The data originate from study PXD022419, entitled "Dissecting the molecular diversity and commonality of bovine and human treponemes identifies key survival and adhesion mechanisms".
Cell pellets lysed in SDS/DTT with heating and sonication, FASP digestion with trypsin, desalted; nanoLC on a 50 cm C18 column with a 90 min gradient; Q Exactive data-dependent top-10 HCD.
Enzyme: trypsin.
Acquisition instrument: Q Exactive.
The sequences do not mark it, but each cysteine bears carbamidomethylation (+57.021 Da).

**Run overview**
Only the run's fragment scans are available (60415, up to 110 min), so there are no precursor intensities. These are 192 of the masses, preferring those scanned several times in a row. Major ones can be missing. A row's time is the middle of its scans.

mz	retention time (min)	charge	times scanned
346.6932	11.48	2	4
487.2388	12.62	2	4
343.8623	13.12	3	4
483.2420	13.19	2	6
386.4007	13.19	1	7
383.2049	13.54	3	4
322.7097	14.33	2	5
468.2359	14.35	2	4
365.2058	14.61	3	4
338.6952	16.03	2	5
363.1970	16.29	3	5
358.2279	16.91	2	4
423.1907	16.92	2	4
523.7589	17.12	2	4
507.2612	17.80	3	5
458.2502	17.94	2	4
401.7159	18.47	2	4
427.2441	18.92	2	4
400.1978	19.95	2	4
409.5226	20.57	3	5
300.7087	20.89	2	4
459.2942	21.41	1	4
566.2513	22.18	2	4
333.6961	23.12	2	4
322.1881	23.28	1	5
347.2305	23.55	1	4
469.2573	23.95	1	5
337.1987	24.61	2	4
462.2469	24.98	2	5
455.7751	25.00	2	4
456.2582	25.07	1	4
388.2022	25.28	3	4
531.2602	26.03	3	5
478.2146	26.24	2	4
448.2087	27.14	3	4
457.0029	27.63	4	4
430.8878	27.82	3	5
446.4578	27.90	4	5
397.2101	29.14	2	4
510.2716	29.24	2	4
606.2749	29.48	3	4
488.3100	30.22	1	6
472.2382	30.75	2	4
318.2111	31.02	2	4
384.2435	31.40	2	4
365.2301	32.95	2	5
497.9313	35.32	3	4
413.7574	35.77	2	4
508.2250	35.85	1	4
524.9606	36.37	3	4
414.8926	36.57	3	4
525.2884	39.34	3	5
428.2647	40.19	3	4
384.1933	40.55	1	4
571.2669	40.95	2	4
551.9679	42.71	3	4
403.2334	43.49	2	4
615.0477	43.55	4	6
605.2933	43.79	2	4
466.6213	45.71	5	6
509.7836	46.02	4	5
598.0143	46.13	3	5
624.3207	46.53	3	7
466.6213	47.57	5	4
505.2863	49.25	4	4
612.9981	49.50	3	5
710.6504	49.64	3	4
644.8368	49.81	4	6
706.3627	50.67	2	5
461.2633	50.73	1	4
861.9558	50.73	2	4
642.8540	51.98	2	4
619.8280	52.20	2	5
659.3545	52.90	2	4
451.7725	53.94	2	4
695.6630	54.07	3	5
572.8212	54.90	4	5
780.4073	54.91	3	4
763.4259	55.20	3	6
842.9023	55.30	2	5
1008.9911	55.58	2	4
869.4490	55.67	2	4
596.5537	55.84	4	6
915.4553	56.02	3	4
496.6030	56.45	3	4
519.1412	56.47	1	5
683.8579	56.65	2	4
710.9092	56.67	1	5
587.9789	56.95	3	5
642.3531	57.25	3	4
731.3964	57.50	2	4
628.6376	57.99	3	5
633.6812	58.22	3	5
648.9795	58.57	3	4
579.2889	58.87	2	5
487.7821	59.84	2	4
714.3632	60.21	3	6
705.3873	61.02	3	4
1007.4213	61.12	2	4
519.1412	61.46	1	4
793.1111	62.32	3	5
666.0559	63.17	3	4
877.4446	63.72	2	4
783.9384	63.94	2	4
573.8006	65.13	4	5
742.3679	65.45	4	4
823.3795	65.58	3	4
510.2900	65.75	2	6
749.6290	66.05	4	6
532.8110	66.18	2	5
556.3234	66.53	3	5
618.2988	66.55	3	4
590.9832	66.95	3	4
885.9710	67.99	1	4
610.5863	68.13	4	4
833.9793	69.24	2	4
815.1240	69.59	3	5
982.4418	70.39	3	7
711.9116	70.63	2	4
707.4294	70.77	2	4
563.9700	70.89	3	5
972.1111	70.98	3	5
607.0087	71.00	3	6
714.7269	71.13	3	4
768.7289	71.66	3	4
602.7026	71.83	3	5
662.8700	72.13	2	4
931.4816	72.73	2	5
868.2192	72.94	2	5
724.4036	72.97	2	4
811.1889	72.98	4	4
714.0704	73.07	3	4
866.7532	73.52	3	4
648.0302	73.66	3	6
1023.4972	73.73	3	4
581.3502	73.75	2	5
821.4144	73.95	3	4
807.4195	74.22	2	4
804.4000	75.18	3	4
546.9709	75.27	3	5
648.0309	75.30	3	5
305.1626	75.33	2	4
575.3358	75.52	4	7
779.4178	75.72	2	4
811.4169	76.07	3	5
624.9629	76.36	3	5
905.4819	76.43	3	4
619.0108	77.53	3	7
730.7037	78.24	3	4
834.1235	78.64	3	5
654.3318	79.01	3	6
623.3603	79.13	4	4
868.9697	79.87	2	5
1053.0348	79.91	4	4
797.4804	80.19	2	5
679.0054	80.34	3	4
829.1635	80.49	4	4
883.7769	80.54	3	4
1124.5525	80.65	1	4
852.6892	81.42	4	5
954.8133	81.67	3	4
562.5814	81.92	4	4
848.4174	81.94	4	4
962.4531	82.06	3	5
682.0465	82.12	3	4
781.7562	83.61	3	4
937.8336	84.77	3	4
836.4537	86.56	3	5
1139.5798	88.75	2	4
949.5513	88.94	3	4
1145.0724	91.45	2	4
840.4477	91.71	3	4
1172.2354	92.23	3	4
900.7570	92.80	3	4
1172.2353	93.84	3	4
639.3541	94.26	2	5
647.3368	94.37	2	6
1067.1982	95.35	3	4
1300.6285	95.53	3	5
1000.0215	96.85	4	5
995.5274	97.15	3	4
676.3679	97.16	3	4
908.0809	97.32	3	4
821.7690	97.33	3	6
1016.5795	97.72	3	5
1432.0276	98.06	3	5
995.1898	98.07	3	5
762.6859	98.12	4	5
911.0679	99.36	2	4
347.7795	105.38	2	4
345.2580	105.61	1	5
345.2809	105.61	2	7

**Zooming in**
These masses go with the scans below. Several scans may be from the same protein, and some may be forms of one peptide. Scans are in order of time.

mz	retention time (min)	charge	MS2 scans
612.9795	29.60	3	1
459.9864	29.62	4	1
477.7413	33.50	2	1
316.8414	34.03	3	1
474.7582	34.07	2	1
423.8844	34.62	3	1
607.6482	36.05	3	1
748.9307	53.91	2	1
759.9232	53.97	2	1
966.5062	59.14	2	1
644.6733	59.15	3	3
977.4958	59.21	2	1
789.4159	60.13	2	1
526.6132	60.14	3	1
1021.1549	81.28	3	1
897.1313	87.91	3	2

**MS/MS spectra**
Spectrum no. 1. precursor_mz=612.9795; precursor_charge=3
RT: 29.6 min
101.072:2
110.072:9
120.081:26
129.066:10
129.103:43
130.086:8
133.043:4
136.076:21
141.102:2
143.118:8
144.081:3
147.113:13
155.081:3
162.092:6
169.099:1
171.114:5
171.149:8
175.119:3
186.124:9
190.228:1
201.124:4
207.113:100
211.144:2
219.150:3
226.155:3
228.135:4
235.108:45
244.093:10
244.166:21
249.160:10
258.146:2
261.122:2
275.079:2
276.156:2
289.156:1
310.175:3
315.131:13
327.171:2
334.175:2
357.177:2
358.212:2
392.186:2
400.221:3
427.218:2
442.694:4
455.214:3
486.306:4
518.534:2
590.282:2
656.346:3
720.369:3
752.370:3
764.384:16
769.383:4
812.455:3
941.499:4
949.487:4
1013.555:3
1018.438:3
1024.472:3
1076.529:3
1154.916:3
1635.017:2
Top candidate: SFVAGADIAEM(ox)KDKNPK
Probability: 0.90
Assignments:
mz,ion
147.11,y1
244.17,y2
358.21,y3
486.31,y4
1076.53,y9
752.37,y14++
235.11,b2
334.18,b3
129.10,y1-H2O
130.09,y1-NH3
226.16,y2-H2O
207.11,a2
101.07,internal AG-CO
129.07,internal AG
143.12,internal VA-CO
171.11,internal VA
228.14,internal VAG
244.09,internal GAD
315.13,internal AGAD
357.18,internal GADI
120.08,imm F

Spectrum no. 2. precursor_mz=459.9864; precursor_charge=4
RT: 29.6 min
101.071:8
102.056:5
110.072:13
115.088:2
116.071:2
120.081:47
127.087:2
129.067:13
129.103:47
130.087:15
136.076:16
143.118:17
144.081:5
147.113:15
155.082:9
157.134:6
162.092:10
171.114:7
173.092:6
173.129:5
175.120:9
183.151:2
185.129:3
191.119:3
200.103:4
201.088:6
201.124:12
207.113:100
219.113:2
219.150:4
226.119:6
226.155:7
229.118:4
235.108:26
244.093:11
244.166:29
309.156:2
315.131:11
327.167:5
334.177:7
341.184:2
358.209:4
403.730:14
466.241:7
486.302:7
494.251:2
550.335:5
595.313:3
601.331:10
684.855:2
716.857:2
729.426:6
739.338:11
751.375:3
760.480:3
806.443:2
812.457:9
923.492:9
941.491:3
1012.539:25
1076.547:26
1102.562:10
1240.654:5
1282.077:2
Same neutral mass as scan 1, in a different charge state and at about the same time. Shared peaks include scan 1's b2, b3, y1, y2, y3, y4 and y9.
Top candidate: SFVAGADIAEM(ox)KDKNPK
Probability: 0.99
Assignments:
mz,ion
147.11,y1
244.17,y2
358.21,y3
486.30,y4
601.33,y5
729.43,y6
1076.55,y9
595.31,y10++
716.86,y13++
235.11,b2
334.18,b3
129.10,y1-H2O
130.09,y1-NH3
226.16,y2-H2O
341.18,y3-NH3
494.25,y8-H2O++
1012.54,y9-CH4SO
1240.65,y11-CH4SO
684.86,y13-CH4SO++
207.11,a2
101.07,internal AG-CO
129.07,internal AG
143.12,internal VA-CO
157.13,internal IA-CO
171.11,internal VA
173.09,internal AE-CO
185.13,internal IA
200.10,internal AGA
201.09,internal AE
201.12,internal DI-CO
229.12,internal DI
244.09,internal GAD
315.13,internal AGAD
102.06,imm E
120.08,imm F

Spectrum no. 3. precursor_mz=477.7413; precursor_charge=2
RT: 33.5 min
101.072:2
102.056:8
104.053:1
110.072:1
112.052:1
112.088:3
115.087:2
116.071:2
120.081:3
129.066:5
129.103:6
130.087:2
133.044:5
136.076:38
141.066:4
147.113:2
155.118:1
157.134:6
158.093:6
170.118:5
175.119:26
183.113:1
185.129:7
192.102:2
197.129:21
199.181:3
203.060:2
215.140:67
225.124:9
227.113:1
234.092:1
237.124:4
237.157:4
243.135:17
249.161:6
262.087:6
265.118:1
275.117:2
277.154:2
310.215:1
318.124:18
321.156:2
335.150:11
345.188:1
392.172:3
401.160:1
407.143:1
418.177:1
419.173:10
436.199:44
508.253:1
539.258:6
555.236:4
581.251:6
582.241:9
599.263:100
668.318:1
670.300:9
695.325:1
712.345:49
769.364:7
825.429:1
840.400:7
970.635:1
Top candidate: ELIYTCR
Probability: 0.99
Assignments:
mz,ion
175.12,y1
335.15,y2
436.20,y3
599.26,y4
712.35,y5
825.43,y6
243.14,b2
158.09,y1-NH3
318.12,y2-NH3
419.17,y3-NH3
581.25,y4-H2O
582.24,y4-NH3
695.33,y5-NH3
225.12,b2-H2O
102.06,a1
215.14,a2
234.09,internal TC-CO
237.12,internal YT-CO
249.16,internal IY-CO
262.09,internal TC
265.12,internal YT
277.15,internal IY
112.09,imm R-NH3
133.04,imm C(cam)
136.08,imm Y

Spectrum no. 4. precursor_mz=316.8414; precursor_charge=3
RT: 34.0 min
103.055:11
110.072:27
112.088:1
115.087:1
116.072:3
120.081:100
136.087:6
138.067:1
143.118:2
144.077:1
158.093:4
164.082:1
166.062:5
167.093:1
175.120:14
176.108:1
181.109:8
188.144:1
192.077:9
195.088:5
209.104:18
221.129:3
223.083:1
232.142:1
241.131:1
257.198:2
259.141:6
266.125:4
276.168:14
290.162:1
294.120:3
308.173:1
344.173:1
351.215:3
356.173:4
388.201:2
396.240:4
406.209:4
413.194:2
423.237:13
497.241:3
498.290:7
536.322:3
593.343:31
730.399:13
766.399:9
Top candidate: FAHGIFTR
Probability: 0.99
Assignments:
mz,ion
175.12,y1
276.17,y2
423.24,y3
536.32,y4
593.34,y5
730.40,y6
356.17,b3
413.19,b4
158.09,y1-NH3
259.14,y2-NH3
406.21,y3-NH3
167.09,internal HG-CO
181.11,internal AH-CO
195.09,internal HG
209.10,internal AH
266.13,internal AHG
308.17,internal HGI
110.07,imm H
112.09,imm R-NH3
120.08,imm F

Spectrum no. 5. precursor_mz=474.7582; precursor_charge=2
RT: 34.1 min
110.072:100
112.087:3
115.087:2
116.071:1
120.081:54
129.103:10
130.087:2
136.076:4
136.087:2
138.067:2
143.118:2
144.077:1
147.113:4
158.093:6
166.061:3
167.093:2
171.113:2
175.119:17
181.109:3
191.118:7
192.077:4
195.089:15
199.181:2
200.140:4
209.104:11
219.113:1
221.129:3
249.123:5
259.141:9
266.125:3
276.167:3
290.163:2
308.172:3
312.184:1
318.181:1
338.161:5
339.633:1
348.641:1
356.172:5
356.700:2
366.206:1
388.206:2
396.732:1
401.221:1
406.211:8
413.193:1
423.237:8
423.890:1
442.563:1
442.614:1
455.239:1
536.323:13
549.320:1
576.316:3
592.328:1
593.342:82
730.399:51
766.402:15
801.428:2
The same neutral mass as scan 4, at another charge and at about the same time. Shared peaks include scan 4's b3, b4, y1, y2, y3, y4, y5 and y6.
Top candidate: FAHGIFTR
Probability: 0.99
Assignments:
mz,ion
175.12,y1
276.17,y2
423.24,y3
536.32,y4
593.34,y5
730.40,y6
801.43,y7
401.22,y7++
219.11,b2
356.17,b3
413.19,b4
158.09,y1-NH3
259.14,y2-NH3
406.21,y3-NH3
576.32,y5-NH3
356.70,y6-H2O++
338.16,b3-H2O
191.12,a2
143.12,internal GI-CO
167.09,internal HG-CO
171.11,internal GI
181.11,internal AH-CO
195.09,internal HG
209.10,internal AH
221.13,internal FT-CO
249.12,internal FT
266.13,internal AHG
308.17,internal HGI
318.18,internal GIF
455.24,internal HGIF
110.07,imm H
112.09,imm R-NH3
120.08,imm F

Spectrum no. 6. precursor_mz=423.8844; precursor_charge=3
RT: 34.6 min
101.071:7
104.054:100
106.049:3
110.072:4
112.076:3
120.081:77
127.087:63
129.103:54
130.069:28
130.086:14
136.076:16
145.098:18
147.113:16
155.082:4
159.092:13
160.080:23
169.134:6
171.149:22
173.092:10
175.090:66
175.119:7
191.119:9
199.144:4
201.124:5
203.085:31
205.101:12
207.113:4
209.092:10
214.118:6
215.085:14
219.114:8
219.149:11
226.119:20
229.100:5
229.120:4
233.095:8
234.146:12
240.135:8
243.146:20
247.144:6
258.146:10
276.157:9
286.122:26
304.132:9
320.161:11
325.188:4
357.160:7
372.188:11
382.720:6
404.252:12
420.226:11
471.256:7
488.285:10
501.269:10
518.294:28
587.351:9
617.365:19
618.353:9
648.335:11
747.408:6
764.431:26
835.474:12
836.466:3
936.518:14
Top candidate: MAMTAFVNKEK
Probability: 0.99
Assignments:
mz,ion
147.11,y1
276.16,y2
404.25,y3
518.29,y4
617.37,y5
764.43,y6
382.72,y6++
835.47,y7
936.52,y8
203.09,b2
129.10,y1-H2O
130.09,y1-NH3
258.15,y2-H2O
130.07,y2-NH3++
501.27,y4-NH3
747.41,y6-NH3
175.09,a2
145.10,internal TA-CO
155.08,internal TA-H2O
173.09,internal TA
191.12,internal AF-CO
205.10,internal MT-CO
214.12,internal VN
215.09,internal MT-H2O
219.11,internal AF
219.15,internal FV-CO
233.10,internal MT
243.15,internal NK
247.14,internal FV
286.12,internal AMT-H2O
304.13,internal AMT
320.16,internal TAF
372.19,internal NKE
471.26,internal VNKE
104.05,imm M
120.08,imm F

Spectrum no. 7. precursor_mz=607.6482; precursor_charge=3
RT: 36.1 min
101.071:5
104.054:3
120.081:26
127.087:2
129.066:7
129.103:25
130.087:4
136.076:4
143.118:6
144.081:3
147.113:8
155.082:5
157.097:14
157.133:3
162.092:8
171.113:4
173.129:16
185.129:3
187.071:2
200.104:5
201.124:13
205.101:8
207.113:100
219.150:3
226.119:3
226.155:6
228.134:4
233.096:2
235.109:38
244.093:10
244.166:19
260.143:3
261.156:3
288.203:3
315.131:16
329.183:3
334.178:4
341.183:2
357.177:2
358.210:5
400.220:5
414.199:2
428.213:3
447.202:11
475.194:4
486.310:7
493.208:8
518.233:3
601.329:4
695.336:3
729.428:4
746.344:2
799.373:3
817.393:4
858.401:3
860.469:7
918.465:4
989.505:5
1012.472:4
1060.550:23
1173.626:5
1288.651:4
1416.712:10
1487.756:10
Compared with scan 2, this peptide measures about 15.99 Da lighter. Recurring here: scan 2's b2, b3, y1, y2, y3, y4, y5 and y6. Moved by the same mass: scan 2's y9 to 1060.55.
Top candidate: SFVAGADIAEMKDKNPK
Probability: 0.99
Assignments:
mz,ion
147.11,y1
244.17,y2
358.21,y3
486.31,y4
601.33,y5
729.43,y6
860.47,y7
989.51,y8
1060.55,y9
1173.63,y10
1288.65,y11
1416.71,y13
1487.76,y14
235.11,b2
334.18,b3
129.10,y1-H2O
130.09,y1-NH3
226.16,y2-H2O
341.18,y3-NH3
207.11,a2
101.07,internal AG-CO
129.07,internal AG
143.12,internal VA-CO
157.13,internal IA-CO
171.11,internal VA
185.13,internal IA
187.07,internal AD
200.10,internal AGA
228.13,internal VAG
244.09,internal GAD
260.14,internal MK
315.13,internal AGAD
357.18,internal GADI
104.05,imm M
120.08,imm F

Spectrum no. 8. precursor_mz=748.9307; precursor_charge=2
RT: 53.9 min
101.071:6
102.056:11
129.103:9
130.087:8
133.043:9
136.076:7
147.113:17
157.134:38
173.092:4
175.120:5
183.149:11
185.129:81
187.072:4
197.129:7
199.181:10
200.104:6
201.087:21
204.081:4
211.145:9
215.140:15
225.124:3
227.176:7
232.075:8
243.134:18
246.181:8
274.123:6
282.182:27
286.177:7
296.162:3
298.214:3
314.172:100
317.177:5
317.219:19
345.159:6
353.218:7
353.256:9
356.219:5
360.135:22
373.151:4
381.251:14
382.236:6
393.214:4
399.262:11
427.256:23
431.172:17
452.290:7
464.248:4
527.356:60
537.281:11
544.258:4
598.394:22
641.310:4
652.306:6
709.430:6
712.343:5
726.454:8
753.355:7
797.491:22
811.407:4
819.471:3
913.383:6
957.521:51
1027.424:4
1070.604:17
Top candidate: LAELICAQAPIAVK
Probability: 0.99
Assignments:
mz,ion
147.11,y1
246.18,y2
317.22,y3
527.36,y5
598.39,y6
726.45,y7
797.49,y8
957.52,y9
1070.60,y10
185.13,b2
314.17,b3
427.26,b4
129.10,y1-H2O
130.09,y1-NH3
709.43,y7-NH3
296.16,b3-H2O
157.13,a2
286.18,a3
399.26,a4
173.09,internal AE-CO
183.15,internal PI-CO
199.18,internal LI-CO
200.10,internal AQ
201.09,internal AE
204.08,internal CA-CO
211.15,internal PI
215.14,internal EL-CO
225.12,internal EL-H2O
227.18,internal LI
232.08,internal CA
243.13,internal EL
274.12,internal IC
282.18,internal API
345.16,internal ICA
353.22,internal APIA
356.22,internal ELI
360.14,internal CAQ
381.25,internal PIAV
431.17,internal CAQA
101.07,imm Q
102.06,imm E
133.04,imm C(cam)

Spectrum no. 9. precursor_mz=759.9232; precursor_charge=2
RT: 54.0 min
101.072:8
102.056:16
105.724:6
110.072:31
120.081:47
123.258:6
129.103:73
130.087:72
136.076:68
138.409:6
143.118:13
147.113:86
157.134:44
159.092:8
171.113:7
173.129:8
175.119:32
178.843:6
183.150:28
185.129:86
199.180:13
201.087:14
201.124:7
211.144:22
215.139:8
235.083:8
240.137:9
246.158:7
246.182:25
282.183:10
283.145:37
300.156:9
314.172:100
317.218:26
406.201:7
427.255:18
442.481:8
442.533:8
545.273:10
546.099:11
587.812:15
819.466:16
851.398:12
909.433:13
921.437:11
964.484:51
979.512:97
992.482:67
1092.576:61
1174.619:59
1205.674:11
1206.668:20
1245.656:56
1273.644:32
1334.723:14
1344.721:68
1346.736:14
Top candidate: no reliable match

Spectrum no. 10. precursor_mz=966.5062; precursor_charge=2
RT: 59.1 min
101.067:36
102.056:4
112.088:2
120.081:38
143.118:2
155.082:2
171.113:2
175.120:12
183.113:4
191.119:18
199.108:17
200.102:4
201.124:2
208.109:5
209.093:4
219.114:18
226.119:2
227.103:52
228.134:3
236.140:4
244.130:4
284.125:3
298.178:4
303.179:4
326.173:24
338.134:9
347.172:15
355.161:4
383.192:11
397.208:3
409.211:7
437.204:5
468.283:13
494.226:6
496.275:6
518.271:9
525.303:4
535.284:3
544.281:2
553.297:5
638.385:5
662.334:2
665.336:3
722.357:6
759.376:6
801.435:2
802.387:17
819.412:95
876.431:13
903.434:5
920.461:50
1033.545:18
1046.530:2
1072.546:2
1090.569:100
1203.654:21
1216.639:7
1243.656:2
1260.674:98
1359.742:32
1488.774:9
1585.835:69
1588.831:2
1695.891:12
Top candidate: FAQPEVGLGITPGFGGTQR
Probability: 0.99
Assignments:
mz,ion
175.12,y1
303.18,y2
518.27,y5
665.34,y6
722.36,y7
819.41,y8
920.46,y9
1033.55,y10
1090.57,y11
1203.65,y12
1260.67,y13
1359.74,y14
1488.77,y15
1585.84,y16
219.11,b2
347.17,b3
802.39,y8-NH3
903.43,y9-NH3
1243.66,y13-NH3
1695.89,y17-H2O
191.12,a2
143.12,internal GL-CO
155.08,internal PG
171.11,internal GL
199.11,internal TP
200.10,internal AQ
209.09,internal PE-H2O
226.12,internal QP
227.10,internal PE
228.13,internal GLG
326.17,internal PEV
355.16,internal QPE
383.19,internal PEVG
496.28,internal PEVGL
553.30,internal PEVGLG
102.06,imm E
112.09,imm R-NH3
120.08,imm F

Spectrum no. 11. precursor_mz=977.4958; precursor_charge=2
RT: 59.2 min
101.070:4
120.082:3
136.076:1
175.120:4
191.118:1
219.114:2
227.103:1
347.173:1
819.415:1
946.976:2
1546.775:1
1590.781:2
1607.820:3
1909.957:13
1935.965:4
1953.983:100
Top candidate: FAQPEVGLGITPGFGGTQR + a sodium ion in place of a proton (+21.982 Da) (site open)
Probability: 0.40
Assignments:
mz,ion
175.12,y1
819.42,y8
1607.82,y16
219.11,b2
347.17,b3
191.12,a2
1953.98,precursor
120.08,imm F

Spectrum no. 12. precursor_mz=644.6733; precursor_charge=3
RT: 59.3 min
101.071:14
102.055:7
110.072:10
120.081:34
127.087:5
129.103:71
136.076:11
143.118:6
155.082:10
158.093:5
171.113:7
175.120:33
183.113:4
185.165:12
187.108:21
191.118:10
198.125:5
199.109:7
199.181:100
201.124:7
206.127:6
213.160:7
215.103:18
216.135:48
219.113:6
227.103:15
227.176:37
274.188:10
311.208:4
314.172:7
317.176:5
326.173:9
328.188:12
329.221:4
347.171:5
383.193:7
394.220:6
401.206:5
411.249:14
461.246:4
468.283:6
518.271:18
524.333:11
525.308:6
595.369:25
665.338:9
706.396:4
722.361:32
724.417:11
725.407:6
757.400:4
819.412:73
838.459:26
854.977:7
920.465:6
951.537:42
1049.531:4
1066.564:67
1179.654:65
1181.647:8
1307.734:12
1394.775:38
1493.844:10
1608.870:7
Same neutral mass as scan 10, at another charge and at about the same time. Shared peaks include that scan's b2, b3, y1, y5, y6, y7, y8 and y9.
Top candidate: FAQPEVGLGITPGFGGTQR
Probability: 0.99
Assignments:
mz,ion
175.12,y1
461.25,y4
518.27,y5
665.34,y6
722.36,y7
819.41,y8
920.47,y9
219.11,b2
347.17,b3
158.09,y1-NH3
401.21,y8-H2O++
191.12,a2
326.17,internal PEV
383.19,internal PEVG
101.07,imm Q
102.06,imm E
120.08,imm F
Further peaks fit a co-eluting peptide: IIVDVSKLDLNEALHVR (3+, m/z 645.38): b2 227.18, y2 274.19, y3 411.25, y4 524.33, y5 595.37, y6 724.42, y7 838.46, y8 951.54, y9 1066.56, y10 1179.65, y12 1394.78, y13 1493.84, y14 1608.87

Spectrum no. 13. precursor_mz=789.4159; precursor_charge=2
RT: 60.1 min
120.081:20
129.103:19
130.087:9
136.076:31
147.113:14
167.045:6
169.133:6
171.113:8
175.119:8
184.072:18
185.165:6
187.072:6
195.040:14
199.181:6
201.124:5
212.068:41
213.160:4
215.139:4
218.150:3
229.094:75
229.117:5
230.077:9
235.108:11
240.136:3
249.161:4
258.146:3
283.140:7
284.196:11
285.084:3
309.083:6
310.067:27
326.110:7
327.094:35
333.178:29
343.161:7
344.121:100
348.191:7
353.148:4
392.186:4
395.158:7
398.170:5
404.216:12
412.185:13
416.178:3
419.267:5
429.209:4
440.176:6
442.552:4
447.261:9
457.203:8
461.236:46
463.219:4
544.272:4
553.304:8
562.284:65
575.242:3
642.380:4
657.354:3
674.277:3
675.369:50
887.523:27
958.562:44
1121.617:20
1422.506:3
Top candidate: NNDLYAVIITGAGEK
Probability: 0.99
Assignments:
mz,ion
147.11,y1
333.18,y3
404.22,y4
461.24,y5
562.28,y6
675.37,y7
887.52,y9
958.56,y10
1121.62,y11
229.09,b2
344.12,b3
457.20,b4
129.10,y1-H2O
130.09,y1-NH3
258.15,y2-H2O
544.27,y6-H2O
657.35,y7-H2O
212.07,b2-NH3
326.11,b3-H2O
327.09,b3-NH3
440.18,b4-NH3
674.28,b6-NH3
429.21,a4
171.11,internal AV
185.17,internal VI-CO
187.07,internal GE
213.16,internal VI
215.14,internal IT
230.08,internal ND
235.11,internal YA
284.20,internal AVI
343.16,internal NDL
348.19,internal LYA
447.26,internal LYAV
463.22,internal DLYA
136.08,imm Y

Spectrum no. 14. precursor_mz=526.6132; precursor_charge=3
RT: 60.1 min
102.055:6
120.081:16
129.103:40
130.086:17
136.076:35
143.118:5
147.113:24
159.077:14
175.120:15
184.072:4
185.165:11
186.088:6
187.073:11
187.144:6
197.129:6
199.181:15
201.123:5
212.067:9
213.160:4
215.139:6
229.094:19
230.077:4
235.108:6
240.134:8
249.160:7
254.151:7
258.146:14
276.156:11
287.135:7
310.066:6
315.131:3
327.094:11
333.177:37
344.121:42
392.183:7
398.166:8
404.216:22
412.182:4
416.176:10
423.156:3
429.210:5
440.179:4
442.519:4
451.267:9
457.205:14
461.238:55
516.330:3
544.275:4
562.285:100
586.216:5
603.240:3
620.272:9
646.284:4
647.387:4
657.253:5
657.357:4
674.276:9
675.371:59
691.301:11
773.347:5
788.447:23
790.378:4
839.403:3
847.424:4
The same neutral mass as scan 13, in a different charge state and at about the same time. Recurring here: that scan's b3, b4, y1, y3, y4, y5, y6 and y7.
Top candidate: NNDLYAVIITGAGEK
Probability: 0.99
Assignments:
mz,ion
147.11,y1
276.16,y2
333.18,y3
404.22,y4
461.24,y5
562.29,y6
675.37,y7
788.45,y8
229.09,b2
344.12,b3
457.21,b4
620.27,b5
691.30,b6
790.38,b7
129.10,y1-H2O
130.09,y1-NH3
258.15,y2-H2O
544.28,y6-H2O
657.36,y7-H2O
212.07,b2-NH3
327.09,b3-NH3
440.18,b4-NH3
603.24,b5-NH3
674.28,b6-NH3
773.35,b7-NH3
429.21,a4
159.08,internal TG
185.17,internal VI-CO
186.09,internal GAG
187.07,internal GE
187.14,internal IT-CO
197.13,internal IT-H2O
213.16,internal VI
215.14,internal IT
230.08,internal ND
235.11,internal YA
287.14,internal TGAG
315.13,internal GAGE
392.18,internal DLY
102.06,imm E
136.08,imm Y

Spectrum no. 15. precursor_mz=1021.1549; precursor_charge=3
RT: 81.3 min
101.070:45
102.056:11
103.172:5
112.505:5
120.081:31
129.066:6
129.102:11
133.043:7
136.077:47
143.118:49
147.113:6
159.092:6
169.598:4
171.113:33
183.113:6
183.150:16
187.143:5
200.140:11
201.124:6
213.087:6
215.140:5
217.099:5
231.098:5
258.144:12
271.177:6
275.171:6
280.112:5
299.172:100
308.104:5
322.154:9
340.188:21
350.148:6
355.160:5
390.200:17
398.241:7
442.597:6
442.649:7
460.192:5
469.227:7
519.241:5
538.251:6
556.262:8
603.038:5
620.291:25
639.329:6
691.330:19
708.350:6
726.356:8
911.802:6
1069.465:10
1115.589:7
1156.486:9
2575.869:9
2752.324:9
Top candidate: GIQVPIEESLGIETEYFSACFATEDQK
Probability: 0.90
Assignments:
mz,ion
147.11,y1
275.17,y2
390.20,y3
519.24,y4
620.29,y5
691.33,y6
1069.47,y9
1156.49,y10
171.11,b2
299.17,b3
398.24,b4
129.10,y1-H2O
258.14,y2-NH3
143.12,a2
271.18,a3
183.11,internal SL-H2O
201.12,internal SL
213.09,internal ET-H2O
231.10,internal ET
280.11,internal CF-CO
308.10,internal CF
340.19,internal PIE
469.23,internal PIEE
556.26,internal PIEES
101.07,imm Q
102.06,imm E
120.08,imm F
133.04,imm C(cam)
136.08,imm Y

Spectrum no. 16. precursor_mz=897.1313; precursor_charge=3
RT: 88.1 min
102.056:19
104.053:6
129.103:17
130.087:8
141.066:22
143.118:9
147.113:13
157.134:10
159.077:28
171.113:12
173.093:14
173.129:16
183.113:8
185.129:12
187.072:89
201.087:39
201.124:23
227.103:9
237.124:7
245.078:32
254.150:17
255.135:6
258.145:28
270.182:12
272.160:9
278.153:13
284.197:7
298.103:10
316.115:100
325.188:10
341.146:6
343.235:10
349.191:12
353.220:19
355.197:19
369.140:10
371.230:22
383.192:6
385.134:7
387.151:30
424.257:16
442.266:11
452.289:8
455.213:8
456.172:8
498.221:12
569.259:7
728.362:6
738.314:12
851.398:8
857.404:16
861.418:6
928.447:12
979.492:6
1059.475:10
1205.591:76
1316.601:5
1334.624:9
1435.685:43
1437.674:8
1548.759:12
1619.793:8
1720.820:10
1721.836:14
Top candidate: ADEALSIGLVTAITEPEKLMEEAMK
Probability: 0.99
Assignments:
mz,ion
147.11,y1
278.15,y2
349.19,y3
738.31,y6
851.40,y7
979.49,y8
1205.59,y10
1334.62,y11
1435.69,y12
1548.76,y13
1619.79,y14
1720.82,y15
187.07,b2
316.12,b3
387.15,b4
129.10,y1-H2O
130.09,y1-NH3
1316.60,y11-H2O
298.10,b3-H2O
369.14,b4-H2O
569.26,b6-H2O
159.08,a2
143.12,internal IG-CO
157.13,internal AL-CO
171.11,internal IG
173.09,internal TA
173.13,internal LS-CO
183.11,internal LS-H2O
185.13,internal AL
201.09,internal EA
201.12,internal LS
227.10,internal EP
245.08,internal DE
254.15,internal ALS-H2O
258.15,internal EK
270.18,internal GLV
272.16,internal ALS
284.20,internal IGL
353.22,internal EKL-H2O
355.20,internal PEK
371.23,internal EKL
728.36,internal PEKLME
102.06,imm E
104.05,imm M
1721.84,y15 isotope

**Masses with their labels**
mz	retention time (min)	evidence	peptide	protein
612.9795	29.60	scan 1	SFVAGADIAEM(ox)KDKNPK	crt
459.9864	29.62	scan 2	SFVAGADIAEM(ox)KDKNPK	crt
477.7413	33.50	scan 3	ELIYTCR	crt
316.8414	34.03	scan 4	FAHGIFTR	crt
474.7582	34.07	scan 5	FAHGIFTR	crt
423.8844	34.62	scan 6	MAMTAFVNKEK	crt
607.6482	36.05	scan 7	SFVAGADIAEMKDKNPK	crt
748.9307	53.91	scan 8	LAELICAQAPIAVK	crt
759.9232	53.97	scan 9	unknown	-
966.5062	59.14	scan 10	FAQPEVGLGITPGFGGTQR	crt
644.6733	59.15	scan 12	FAQPEVGLGITPGFGGTQR	crt
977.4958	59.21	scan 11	FAQPEVGLGITPGFGGTQR with a sodium ion in place of a proton (+21.982 Da) (unlocalised) (only a guess)	crt, if the peptide is right
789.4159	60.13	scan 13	NNDLYAVIITGAGEK	crt
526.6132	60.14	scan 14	NNDLYAVIITGAGEK	crt
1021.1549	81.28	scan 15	GIQVPIEESLGIETEYFSACFATEDQK	crt
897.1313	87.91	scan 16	ADEALSIGLVTAITEPEKLMEEAMK	crt

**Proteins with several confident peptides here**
- Scans 1, 2, 3, 4, 5, 6, 7, 8, 10, 12, 13, 14, 15 and 16: 9 peptides of 3-hydroxybutyryl-CoA dehydratase (crt, A0A0B7GTK2, Treponema phagedenis). These scans cover residues 44-75, 83-90, 128-146, 158-164, 168-206 and 215-252 of its 259 residues. Scan 11 may belong here too.